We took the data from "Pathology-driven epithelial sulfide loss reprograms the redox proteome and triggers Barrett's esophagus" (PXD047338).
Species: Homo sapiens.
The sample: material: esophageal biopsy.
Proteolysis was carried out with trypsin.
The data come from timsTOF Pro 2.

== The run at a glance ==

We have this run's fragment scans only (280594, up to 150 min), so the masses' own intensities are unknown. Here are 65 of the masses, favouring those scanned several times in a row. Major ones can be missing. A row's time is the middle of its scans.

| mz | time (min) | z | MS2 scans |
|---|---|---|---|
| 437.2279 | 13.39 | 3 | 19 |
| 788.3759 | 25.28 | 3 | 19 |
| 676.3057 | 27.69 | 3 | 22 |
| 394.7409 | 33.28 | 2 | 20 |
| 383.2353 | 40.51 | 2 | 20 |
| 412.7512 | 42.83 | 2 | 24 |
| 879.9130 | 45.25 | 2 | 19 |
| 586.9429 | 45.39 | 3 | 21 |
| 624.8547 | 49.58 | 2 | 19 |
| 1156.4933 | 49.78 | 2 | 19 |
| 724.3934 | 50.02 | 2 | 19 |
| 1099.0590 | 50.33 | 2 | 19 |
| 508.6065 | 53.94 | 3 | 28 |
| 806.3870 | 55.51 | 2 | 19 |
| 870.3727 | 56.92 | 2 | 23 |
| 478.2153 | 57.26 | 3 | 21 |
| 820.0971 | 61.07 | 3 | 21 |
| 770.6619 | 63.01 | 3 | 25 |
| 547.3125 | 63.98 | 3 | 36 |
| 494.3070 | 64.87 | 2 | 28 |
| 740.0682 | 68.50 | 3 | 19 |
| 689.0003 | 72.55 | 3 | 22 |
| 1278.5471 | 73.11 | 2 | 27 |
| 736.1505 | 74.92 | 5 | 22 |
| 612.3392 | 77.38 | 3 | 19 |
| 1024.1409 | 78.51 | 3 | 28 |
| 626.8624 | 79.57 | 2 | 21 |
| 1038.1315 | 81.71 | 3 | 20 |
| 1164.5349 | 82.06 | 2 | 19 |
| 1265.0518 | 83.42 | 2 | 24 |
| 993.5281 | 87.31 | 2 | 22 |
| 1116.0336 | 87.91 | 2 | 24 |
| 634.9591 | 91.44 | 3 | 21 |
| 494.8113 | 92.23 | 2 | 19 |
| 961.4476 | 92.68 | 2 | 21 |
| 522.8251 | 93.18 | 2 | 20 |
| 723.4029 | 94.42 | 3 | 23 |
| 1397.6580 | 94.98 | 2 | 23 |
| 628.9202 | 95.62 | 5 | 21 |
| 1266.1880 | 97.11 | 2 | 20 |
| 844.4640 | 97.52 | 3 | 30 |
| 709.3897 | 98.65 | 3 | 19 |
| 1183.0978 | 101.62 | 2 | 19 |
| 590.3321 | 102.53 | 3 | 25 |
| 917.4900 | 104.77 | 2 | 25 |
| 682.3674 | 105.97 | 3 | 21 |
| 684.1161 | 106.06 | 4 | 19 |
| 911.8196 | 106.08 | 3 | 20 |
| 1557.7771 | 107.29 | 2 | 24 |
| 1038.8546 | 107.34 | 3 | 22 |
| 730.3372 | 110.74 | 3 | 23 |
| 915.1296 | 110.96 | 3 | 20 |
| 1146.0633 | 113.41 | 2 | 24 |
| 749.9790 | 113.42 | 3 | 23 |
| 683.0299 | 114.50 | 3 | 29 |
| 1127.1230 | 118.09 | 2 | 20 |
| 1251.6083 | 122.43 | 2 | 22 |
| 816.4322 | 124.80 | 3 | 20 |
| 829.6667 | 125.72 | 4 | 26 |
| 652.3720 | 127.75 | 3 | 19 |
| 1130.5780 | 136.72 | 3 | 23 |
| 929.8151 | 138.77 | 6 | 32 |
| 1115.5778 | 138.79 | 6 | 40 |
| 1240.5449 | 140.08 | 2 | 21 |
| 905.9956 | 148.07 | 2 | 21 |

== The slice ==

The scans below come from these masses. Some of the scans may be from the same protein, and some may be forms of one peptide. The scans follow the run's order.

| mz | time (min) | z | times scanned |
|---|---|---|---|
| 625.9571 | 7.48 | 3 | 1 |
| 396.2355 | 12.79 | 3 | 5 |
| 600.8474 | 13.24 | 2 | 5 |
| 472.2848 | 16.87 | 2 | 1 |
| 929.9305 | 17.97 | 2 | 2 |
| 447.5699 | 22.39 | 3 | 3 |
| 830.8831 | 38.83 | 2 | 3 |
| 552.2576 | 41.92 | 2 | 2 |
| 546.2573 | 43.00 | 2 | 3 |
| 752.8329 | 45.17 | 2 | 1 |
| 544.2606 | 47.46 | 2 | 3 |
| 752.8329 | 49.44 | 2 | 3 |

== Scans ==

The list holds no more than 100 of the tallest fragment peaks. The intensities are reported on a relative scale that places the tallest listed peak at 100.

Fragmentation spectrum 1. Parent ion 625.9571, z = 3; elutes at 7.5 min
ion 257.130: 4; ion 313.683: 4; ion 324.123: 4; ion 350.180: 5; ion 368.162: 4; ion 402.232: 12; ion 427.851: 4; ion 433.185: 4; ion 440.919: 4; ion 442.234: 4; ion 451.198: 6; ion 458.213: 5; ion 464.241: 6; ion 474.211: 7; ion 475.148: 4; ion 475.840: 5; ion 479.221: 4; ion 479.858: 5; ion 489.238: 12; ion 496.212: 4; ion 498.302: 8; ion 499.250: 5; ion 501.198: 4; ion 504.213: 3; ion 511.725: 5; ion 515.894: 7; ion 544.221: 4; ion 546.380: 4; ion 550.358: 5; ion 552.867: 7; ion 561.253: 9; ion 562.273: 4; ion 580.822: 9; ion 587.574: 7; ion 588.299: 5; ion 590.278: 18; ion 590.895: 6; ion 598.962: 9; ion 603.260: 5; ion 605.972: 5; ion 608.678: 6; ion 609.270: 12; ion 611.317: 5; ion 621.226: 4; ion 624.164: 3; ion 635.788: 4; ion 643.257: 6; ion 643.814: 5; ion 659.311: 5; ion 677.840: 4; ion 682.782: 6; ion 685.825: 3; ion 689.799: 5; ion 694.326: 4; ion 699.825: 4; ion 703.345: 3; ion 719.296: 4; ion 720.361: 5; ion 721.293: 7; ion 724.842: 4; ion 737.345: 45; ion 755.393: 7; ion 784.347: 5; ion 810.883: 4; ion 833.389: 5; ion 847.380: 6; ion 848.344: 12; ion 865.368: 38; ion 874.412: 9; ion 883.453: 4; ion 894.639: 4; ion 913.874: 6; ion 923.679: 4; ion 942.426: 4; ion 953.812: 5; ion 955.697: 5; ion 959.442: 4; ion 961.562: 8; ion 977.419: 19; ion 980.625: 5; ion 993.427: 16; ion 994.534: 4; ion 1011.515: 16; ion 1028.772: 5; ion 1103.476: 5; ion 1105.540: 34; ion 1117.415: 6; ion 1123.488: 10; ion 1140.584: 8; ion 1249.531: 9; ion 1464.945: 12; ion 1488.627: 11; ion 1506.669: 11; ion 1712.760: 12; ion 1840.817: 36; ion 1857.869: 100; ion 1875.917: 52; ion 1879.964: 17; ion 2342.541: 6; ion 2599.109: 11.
Peak identities:
mz,ion
433.185,y_7²⁺
442.234,b_7²⁺
498.302,b_4
499.250,int(LQEQ)
561.253,y_9²⁺
590.278,y_5
643.814,b_10²⁺
689.799,y_11²⁺
699.825,b_11-NH3²⁺
719.296,y_6-H2O
755.393,b_6
848.344,y_7-NH3
865.368,y_7
874.412,y_14²⁺
883.453,b_7
993.427,y_8
1011.515,b_8
1103.476,y_9-H2O
1249.531,y_10
1488.627,y_12-H2O
1506.669,y_12
1712.760,b_14-NH3
Ranking:
1. QKLQEQQQQM[Oxidation]EAQDK [fairly high, 90%]

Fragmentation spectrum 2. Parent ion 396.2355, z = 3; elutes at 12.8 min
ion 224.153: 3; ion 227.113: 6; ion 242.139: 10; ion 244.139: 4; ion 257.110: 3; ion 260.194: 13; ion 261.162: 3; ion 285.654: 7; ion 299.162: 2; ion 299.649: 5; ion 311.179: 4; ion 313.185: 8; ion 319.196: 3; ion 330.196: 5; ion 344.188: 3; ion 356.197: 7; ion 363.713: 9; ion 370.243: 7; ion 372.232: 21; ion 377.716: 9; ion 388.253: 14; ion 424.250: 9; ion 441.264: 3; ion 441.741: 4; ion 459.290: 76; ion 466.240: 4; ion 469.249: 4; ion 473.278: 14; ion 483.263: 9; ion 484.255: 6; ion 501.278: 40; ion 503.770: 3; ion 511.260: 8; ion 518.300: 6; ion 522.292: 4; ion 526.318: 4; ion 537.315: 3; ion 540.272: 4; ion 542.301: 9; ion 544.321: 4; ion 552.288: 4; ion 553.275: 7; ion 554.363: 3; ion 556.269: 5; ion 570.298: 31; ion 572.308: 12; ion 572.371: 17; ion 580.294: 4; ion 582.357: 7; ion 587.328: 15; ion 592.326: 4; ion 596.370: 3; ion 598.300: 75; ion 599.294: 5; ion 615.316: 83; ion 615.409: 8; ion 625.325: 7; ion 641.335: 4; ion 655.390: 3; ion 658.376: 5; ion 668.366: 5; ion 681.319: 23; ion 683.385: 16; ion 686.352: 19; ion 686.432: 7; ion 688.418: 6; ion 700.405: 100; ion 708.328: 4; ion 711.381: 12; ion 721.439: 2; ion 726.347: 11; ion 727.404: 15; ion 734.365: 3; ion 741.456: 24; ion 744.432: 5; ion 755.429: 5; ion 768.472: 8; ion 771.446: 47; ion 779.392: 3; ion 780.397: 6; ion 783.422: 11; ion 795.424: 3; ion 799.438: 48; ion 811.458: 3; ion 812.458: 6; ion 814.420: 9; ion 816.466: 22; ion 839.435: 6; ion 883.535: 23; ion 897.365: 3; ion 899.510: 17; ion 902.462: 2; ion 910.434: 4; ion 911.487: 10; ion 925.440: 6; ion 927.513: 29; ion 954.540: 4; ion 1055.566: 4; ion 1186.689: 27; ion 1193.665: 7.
Peak identities:
mz,ion
227.113,b_2-NH3
242.139,b_4-H2O²⁺
244.139,b_2
260.194,y_2
299.162,b_5-H2O²⁺
299.649,b_5-NH3²⁺
313.185,int(IAQ)
356.197,b_6-NH3²⁺
370.243,y_3-H2O
372.232,b_3
388.253,y_3
459.290,y_4
473.278,a_4
483.263,b_4-H2O
484.255,b_4-NH3
501.278,b_4
572.371,y_5
598.300,b_5-NH3
615.316,b_5
711.381,b_6-NH3
771.446,a_7
799.438,b_7
927.513,b_8
1186.689,prec
Ranking:
1. SRKENIAQLK [high, 99%]

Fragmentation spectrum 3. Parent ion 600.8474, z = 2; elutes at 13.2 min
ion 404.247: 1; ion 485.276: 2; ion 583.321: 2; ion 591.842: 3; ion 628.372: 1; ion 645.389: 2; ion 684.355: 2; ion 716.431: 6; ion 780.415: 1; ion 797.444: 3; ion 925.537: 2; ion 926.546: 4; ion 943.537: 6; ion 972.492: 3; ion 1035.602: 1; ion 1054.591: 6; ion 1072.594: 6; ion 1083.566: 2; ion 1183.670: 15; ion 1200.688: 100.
Peak identities:
mz,ion
404.247,y_3
485.276,b_4
591.842,prec-H2O²⁺
628.372,y_5-NH3
645.389,y_5
684.355,b_6
716.431,y_6
780.415,b_7-NH3
797.444,b_7
925.537,b_8
926.546,y_8-NH3
943.537,y_8
1054.591,b_9
1072.594,y_9
1200.688,prec
Ranking:
1. KENIAQLKEK [high, 99%]

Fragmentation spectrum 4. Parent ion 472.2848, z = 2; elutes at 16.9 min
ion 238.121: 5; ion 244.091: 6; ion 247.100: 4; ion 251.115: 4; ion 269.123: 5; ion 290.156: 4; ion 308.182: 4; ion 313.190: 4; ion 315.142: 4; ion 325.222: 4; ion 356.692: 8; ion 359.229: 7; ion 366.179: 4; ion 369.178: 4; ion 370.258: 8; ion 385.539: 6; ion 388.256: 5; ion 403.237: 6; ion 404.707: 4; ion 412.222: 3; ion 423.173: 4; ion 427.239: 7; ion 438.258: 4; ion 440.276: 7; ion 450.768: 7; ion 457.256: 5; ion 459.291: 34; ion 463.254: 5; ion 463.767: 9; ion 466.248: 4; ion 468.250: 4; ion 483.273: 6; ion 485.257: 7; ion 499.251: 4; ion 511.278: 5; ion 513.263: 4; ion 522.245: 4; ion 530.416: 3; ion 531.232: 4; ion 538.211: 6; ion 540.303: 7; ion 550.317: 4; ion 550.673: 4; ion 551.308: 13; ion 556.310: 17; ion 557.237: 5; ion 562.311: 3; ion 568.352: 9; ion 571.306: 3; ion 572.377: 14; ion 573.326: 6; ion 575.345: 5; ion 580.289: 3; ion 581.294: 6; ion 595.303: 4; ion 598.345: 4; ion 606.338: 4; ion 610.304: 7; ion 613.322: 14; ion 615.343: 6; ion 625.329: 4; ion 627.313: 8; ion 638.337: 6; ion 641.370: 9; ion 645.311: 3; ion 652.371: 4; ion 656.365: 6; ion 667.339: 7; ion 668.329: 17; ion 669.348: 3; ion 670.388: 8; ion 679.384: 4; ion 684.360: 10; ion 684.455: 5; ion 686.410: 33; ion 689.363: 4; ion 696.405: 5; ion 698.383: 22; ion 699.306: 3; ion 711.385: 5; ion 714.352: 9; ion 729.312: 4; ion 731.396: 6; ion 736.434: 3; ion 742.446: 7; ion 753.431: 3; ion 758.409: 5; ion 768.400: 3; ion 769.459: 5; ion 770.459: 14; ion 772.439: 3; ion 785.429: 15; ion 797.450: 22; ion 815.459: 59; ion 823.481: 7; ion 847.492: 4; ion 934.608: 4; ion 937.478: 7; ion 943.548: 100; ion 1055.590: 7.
Against scan 2, the neutral mass is about 243.13 Da lighter. Recurring here: scan 2's y_3, y_4 and y_5. Moved by the same mass: that scan's b_7 to 556.310 (b_5 here).
Peak identities:
mz,ion
388.256,y_3
459.291,y_4
463.767,prec-NH3²⁺
468.250,b_4-NH3
556.310,b_5
572.377,y_5
667.339,b_6-NH3
684.360,b_6
686.410,y_6
769.459,a_7
797.450,b_7
815.459,y_7
943.548,prec
Ranking:
1. KENIAQLK [high, 99%]

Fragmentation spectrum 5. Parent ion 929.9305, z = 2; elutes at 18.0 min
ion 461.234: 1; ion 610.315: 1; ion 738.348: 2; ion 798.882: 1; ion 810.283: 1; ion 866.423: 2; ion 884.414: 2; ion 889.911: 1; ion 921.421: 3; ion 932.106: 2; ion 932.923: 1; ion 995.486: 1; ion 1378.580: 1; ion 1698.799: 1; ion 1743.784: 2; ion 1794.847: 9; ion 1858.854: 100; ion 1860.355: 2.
Peak identities:
mz,ion
461.234,y_4
610.315,b_5
866.423,b_7
921.421,prec-NH3²⁺
1378.580,y_11
1858.854,prec
Ranking:
1. [Gln->pyro-Glu]-QKLQEQQQQM[Oxidation]EAQDK [fairly high, 90%]

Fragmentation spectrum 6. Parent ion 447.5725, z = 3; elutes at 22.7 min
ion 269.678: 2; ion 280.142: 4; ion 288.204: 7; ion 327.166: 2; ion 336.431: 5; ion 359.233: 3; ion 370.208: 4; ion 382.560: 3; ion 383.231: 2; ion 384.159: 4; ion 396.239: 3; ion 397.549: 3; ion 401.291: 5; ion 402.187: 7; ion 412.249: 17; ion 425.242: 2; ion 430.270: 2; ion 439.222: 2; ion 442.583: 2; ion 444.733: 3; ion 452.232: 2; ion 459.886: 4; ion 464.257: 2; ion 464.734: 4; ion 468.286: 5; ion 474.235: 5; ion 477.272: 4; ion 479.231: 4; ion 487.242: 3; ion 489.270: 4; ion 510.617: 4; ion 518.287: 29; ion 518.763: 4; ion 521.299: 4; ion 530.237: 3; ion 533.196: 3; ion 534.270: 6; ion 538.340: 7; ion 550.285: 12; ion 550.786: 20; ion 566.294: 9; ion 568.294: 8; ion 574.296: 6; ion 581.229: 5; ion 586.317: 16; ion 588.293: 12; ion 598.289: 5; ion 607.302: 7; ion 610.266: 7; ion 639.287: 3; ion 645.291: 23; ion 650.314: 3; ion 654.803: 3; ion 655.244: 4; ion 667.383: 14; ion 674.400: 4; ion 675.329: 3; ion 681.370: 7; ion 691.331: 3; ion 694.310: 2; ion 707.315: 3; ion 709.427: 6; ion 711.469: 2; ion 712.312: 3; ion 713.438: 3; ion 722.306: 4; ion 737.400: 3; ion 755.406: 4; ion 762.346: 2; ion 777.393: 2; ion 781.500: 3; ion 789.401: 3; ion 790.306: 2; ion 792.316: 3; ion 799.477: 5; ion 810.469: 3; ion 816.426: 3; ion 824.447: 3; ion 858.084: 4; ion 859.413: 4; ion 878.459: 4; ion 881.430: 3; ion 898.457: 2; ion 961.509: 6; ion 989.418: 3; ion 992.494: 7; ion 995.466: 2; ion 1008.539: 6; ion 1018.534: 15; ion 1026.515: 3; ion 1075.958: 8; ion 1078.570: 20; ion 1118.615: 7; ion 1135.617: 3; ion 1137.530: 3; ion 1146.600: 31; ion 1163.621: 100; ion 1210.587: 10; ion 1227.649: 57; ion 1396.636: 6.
Peak identities:
mz,ion
269.678,y_4²⁺
288.204,y_2
401.291,y_3
402.187,b_6²⁺
412.249,y_6²⁺
518.287,y_8-CH4SO²⁺
538.340,y_4
550.285,y_8²⁺
667.383,y_5
1210.587,y_9-NH3
1227.649,y_9
Ranking:
1. LQM[Oxidation]EREHLLR [high, 99%]

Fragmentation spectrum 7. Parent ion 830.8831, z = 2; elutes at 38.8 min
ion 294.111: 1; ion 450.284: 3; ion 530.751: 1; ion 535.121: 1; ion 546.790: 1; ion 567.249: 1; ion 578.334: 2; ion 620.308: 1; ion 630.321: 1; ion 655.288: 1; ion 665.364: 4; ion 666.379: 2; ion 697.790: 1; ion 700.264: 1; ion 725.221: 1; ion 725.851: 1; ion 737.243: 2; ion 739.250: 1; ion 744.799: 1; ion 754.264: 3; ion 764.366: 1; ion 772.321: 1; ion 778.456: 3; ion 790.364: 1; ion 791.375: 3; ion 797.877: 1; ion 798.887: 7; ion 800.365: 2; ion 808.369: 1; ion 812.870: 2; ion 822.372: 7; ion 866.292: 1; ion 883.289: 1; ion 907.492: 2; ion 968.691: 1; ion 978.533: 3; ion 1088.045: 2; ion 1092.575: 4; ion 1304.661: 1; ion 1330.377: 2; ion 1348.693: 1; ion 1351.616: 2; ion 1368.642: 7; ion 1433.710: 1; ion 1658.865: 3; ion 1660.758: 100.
Peak identities:
mz,ion
450.284,y_3
546.790,y_9²⁺
578.334,y_4
620.308,y_10²⁺
665.364,y_5
737.243,b_6-NH3
754.264,b_6
778.456,y_6
822.372,prec-NH3²⁺
866.292,b_7-NH3
907.492,y_7
978.533,y_8
1092.575,y_9
1351.616,y_11-NH3
1368.642,y_11
1660.758,prec
Ranking:
1. YEEM[Oxidation]NAEISQFKR [high, 99%]

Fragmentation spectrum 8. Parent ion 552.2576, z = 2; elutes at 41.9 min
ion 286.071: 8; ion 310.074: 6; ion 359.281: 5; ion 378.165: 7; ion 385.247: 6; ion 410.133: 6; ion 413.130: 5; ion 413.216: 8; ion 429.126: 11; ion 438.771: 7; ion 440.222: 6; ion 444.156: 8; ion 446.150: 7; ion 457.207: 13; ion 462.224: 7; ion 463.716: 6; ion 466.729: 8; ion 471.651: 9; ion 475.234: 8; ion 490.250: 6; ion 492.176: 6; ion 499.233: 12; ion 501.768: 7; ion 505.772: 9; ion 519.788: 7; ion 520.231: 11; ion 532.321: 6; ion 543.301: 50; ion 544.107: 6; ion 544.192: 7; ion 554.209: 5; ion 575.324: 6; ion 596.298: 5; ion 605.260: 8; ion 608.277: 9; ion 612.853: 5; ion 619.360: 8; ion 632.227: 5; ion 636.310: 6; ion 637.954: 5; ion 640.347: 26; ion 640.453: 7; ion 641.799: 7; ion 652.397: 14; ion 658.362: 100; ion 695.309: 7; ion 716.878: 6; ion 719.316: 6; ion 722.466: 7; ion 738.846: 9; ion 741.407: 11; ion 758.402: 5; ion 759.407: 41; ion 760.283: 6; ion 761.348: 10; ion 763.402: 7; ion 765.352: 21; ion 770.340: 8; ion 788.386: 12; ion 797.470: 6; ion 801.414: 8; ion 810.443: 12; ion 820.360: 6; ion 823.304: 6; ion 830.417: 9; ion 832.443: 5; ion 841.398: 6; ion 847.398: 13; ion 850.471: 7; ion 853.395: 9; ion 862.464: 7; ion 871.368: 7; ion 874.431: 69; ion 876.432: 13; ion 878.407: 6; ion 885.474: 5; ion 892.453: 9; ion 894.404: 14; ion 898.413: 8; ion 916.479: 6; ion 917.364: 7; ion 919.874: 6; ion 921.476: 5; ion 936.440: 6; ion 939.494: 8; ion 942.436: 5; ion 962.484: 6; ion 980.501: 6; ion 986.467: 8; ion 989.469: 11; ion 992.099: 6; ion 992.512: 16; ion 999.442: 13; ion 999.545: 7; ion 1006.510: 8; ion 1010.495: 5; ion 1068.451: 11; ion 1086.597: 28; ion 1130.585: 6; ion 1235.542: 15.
Peak identities:
mz,ion
413.216,int(PW[Oxidation]I)
429.126,b_4-NH3
446.150,b_4
543.301,y_4-H2O
658.362,y_5
741.407,y_6-H2O
759.407,y_6
874.431,y_7
989.469,y_8
Ranking:
1. NDDTPW[Oxidation]IAR [low, 60%]
2. NDDTP[Oxidation]WIAR [very low, 5%]
Same sequence; the site is what is uncertain.

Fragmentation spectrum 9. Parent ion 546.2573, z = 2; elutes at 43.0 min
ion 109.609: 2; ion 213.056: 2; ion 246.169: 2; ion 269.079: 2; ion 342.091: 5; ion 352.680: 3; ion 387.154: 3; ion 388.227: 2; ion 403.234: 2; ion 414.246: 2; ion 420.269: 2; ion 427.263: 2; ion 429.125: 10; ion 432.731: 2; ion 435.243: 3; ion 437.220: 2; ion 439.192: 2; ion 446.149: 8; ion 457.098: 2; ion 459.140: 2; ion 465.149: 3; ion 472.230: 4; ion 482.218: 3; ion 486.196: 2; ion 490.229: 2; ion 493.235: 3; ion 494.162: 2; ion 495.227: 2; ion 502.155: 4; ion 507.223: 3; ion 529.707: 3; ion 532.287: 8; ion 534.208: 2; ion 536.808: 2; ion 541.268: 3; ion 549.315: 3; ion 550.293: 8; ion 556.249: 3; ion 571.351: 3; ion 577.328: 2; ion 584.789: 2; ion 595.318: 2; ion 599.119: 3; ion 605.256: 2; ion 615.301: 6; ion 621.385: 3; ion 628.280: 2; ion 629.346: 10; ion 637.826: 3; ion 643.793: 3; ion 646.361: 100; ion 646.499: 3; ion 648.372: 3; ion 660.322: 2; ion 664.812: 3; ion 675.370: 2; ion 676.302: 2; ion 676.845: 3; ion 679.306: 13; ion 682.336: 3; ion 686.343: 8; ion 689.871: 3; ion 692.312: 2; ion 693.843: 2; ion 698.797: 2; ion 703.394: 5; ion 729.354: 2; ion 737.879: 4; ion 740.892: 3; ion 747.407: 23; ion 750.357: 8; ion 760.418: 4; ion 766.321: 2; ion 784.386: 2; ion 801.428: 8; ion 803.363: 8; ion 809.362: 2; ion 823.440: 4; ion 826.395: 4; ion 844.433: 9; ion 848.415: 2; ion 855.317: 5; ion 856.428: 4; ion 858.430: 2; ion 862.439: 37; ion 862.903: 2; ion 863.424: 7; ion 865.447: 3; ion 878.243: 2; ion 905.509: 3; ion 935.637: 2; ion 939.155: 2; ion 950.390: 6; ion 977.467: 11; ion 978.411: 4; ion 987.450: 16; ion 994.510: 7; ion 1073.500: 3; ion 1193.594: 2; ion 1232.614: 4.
Peak identities:
mz,ion
429.125,b_4-NH3
446.149,b_4
532.287,y_4-NH3
549.315,y_4
629.346,y_5-NH3
646.361,y_5
747.407,y_6
844.433,y_7-H2O
862.439,y_7
977.467,y_8
Ranking:
1. NDDTPW[Trp->Kynurenin]IAR [fairly high, 85%]

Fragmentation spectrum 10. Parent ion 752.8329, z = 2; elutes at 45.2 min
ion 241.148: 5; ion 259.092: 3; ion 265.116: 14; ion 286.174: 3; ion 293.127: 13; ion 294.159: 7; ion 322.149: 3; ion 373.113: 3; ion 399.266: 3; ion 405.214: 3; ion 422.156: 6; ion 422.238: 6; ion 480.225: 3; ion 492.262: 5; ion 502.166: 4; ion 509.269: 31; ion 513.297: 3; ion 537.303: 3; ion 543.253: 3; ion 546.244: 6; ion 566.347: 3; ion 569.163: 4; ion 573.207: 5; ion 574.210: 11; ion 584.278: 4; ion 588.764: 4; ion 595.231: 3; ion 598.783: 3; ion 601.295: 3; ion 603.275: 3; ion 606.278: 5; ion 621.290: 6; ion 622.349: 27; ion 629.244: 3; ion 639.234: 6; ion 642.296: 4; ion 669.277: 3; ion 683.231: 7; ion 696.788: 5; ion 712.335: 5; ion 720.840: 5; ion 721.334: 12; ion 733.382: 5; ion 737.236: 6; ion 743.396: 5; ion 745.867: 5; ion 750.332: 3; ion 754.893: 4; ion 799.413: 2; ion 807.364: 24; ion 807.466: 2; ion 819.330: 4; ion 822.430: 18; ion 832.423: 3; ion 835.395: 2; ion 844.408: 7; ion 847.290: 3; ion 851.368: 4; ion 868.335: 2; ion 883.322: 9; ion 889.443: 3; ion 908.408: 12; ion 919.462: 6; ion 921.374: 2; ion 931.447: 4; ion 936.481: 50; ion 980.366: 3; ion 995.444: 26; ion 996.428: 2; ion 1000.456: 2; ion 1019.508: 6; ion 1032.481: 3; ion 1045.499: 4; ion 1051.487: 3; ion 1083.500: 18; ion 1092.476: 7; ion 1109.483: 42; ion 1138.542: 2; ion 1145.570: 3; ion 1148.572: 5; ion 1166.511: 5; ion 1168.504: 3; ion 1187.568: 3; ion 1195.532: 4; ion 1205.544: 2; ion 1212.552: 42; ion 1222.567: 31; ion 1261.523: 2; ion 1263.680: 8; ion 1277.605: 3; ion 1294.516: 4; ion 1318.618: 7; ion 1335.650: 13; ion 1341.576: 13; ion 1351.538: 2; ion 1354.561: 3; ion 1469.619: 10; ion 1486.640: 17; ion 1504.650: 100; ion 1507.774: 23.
Relative to scan 7, this peptide measures about 156.10 Da lighter. Moved by the same mass: that scan's y_4 to 422.238 (y_3 here), y_5 to 509.269 (y_4 here), y_6 to 622.349 (y_5 here), y_8 to 822.430 (y_7 here), y_9 to 936.481 (y_8 here).
Peak identities:
mz,ion
265.116,a_2
405.214,y_3-NH3
422.156,b_3
422.238,y_3
509.269,y_4
622.349,y_5
683.231,b_5
733.382,y_6-H2O
737.236,b_6-NH3
822.430,y_7
883.322,b_7
919.462,y_8-NH3
936.481,y_8
1019.508,y_9-CH4SO
1083.500,y_9
1195.532,y_10-NH3
1212.552,y_10
1341.576,y_11
1504.650,prec
Ranking:
1. YEEM[Oxidation]NAEISQFK [high, 99%]

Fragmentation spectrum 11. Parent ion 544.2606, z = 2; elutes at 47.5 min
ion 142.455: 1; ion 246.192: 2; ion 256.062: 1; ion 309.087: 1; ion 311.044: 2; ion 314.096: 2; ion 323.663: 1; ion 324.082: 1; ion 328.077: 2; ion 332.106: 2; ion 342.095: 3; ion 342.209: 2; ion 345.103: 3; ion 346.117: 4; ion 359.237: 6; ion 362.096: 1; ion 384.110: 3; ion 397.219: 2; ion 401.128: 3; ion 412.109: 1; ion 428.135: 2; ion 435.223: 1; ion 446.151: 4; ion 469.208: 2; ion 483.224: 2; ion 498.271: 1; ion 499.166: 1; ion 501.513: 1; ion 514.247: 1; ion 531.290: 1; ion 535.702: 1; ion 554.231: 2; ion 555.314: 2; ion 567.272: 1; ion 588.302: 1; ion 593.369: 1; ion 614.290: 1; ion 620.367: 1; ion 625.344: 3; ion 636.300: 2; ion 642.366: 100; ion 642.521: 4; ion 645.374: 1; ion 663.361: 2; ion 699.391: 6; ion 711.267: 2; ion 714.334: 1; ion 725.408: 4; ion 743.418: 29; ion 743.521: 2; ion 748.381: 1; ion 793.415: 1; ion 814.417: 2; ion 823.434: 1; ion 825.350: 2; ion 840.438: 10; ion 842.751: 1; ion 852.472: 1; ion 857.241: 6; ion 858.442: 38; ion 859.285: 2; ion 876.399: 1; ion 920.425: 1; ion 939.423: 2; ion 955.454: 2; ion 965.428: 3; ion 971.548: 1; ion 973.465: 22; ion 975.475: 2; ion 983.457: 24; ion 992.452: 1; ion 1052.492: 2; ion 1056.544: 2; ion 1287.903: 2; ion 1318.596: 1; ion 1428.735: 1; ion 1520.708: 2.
Compared with scan 9, the neutral mass is about 3.99 Da lighter. Recurring here: that scan's b_4. Shifted by that mass: that scan's y_5 to 642.366, y_6 to 743.418, y_7 to 858.442, y_8 to 973.465.
Peak identities:
mz,ion
314.096,int(DDT-H2O)
328.077,b_3-NH3
332.106,int(DDT)
342.209,y_3-NH3
345.103,b_3
359.237,y_3
397.219,int(PWI)
428.135,b_4-H2O
446.151,b_4
498.271,int(TPWI)
625.344,y_5-NH3
642.366,y_5
711.267,b_6-H2O
725.408,y_6-H2O
743.418,y_6
825.350,b_7-NH3
840.438,y_7-H2O
858.442,y_7
955.454,y_8-H2O
973.465,y_8
Ranking:
1. NDDTPWIAR [high, 99%]

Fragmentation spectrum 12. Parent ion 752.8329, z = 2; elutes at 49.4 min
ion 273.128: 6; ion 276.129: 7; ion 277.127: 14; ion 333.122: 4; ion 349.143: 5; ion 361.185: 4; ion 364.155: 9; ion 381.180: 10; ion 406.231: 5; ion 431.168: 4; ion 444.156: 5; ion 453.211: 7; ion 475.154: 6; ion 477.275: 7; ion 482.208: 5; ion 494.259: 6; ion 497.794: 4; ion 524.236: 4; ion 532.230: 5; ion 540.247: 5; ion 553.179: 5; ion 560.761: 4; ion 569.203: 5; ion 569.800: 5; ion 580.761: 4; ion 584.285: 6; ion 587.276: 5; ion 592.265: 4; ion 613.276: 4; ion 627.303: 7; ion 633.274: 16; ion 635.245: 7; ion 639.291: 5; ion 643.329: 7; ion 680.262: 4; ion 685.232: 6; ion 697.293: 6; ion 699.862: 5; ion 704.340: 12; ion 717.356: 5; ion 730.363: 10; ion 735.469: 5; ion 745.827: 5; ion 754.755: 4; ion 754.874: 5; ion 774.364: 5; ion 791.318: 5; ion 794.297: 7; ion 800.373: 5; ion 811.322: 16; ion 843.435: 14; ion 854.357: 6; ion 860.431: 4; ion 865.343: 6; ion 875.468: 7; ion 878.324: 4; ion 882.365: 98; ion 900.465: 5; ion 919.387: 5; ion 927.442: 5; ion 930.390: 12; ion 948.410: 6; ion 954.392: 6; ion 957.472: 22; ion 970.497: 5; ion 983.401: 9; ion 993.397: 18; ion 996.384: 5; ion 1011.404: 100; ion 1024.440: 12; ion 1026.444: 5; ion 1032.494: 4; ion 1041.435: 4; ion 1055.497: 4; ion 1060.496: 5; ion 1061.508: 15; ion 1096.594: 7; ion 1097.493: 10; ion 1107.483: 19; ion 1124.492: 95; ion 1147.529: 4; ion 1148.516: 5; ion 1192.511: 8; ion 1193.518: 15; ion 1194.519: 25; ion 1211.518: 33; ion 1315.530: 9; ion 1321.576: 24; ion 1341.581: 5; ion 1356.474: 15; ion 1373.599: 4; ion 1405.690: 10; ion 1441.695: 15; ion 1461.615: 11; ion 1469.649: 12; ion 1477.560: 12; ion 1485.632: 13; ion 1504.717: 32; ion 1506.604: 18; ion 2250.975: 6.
Peak identities:
mz,ion
333.122,int(M[Oxidation]NA)
364.155,y_3-NH3
381.180,y_3
494.259,y_4
532.230,b_4-H2O
680.262,b_5-NH3
697.293,b_5
794.297,b_6-NH3
811.322,b_6
865.343,b_7-NH3
882.365,b_7
993.397,b_8-H2O
1011.404,b_8
1060.496,b_9-CH4SO
1124.492,b_9
1147.529,b_10-CH4SO
1193.518,b_10-H2O
1211.518,b_10
1321.576,b_11-H2O
Ranking:
1. KYEEM[Oxidation]NAEISQF [high, 99%]

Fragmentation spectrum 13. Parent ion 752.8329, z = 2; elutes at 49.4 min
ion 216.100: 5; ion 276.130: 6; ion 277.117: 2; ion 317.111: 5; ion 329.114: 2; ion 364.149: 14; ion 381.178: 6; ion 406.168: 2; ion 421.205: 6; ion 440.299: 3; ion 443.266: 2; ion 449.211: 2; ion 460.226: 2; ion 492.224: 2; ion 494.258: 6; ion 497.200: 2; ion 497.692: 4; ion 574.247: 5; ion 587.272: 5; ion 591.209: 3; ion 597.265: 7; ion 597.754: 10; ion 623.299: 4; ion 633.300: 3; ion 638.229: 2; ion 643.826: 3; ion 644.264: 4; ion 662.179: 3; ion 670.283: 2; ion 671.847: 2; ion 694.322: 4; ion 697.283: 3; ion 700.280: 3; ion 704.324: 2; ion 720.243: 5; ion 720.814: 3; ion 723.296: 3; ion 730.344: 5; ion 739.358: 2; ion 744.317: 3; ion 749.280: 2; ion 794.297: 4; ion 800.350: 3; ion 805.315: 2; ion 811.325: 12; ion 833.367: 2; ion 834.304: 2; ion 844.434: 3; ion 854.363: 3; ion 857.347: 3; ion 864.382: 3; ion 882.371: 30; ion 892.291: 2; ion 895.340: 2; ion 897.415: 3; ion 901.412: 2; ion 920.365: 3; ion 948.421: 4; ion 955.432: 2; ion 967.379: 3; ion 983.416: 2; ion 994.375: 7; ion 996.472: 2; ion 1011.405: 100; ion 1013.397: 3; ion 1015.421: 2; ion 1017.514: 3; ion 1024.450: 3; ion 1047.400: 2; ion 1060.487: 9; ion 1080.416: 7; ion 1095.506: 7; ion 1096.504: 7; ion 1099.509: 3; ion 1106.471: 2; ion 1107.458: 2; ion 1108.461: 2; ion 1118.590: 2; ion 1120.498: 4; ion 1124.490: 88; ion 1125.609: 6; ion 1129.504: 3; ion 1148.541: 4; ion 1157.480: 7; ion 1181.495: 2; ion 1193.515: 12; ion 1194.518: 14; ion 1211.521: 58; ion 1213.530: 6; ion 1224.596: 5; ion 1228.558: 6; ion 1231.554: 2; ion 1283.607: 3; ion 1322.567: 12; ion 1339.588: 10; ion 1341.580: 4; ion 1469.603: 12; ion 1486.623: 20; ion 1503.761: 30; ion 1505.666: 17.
The same precursor as scan 12 and at about the same time. Shared peaks include scan 12's b_5, b_6, b_7, b_8, b_9, b_10, y_3 and y_4.
Peak identities:
mz,ion
277.117,y_2-NH3
364.149,y_3-NH3
381.178,y_3
406.168,b_6²⁺
421.205,b_3
494.258,y_4
497.200,b_8-H2O²⁺
497.692,b_8-NH3²⁺
597.265,b_10-H2O²⁺
597.754,b_10-NH3²⁺
623.299,y_5
670.283,b_11²⁺
697.283,b_5
744.317,prec-NH3²⁺
794.297,b_6-NH3
811.325,b_6
854.363,a_7
882.371,b_7
955.432,y_8
983.416,a_8
994.375,b_8-NH3
1011.405,b_8
1060.487,b_9-CH4SO
1106.471,b_9-H2O
1107.458,b_9-NH3
1108.461,b_9-NH3 13C
1124.490,b_9
1193.515,b_10-H2O
1194.518,b_10-NH3
1211.521,b_10
1322.567,b_11-NH3
1339.588,b_11
Ranking:
1. KYEEM[Oxidation]NAEISQF [high, 99%]

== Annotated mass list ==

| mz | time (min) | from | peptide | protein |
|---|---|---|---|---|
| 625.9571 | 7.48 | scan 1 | QKLQEQQQQM[Oxidation]EAQDK | GBP6 |
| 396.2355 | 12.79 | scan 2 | SRKENIAQLK | GBP6 |
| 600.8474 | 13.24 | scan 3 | KENIAQLKEK | GBP6 |
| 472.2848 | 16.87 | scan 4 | KENIAQLK | GBP6 |
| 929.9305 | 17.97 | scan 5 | [Gln->pyro-Glu]-QKLQEQQQQM[Oxidation]EAQDK | GBP6 |
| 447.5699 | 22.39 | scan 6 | LQM[Oxidation]EREHLLR | GBP6 |
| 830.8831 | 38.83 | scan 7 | YEEM[Oxidation]NAEISQFKR | GBP6 |
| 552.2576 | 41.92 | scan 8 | NDDTPW[Oxidation]IAR (uncertain) | GBP6, if the peptide is right |
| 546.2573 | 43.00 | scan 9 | NDDTPW[Trp->Kynurenin]IAR | GBP6 |
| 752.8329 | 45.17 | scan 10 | YEEM[Oxidation]NAEISQFK | GBP6 |
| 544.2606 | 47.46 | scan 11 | NDDTPWIAR | GBP6 |
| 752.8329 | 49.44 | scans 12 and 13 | KYEEM[Oxidation]NAEISQF | GBP6 |

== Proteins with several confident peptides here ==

- Scans 1, 2, 3, 4, 5, 6, 7, 9, 10, 11, 12 and 13: 9 peptides of Guanylate-binding protein 6 (GBP6, Q6ZN66). These scans cover residues 507-543, 567-580 and 587-595 of its 633 residues. Scan 8 may belong here too.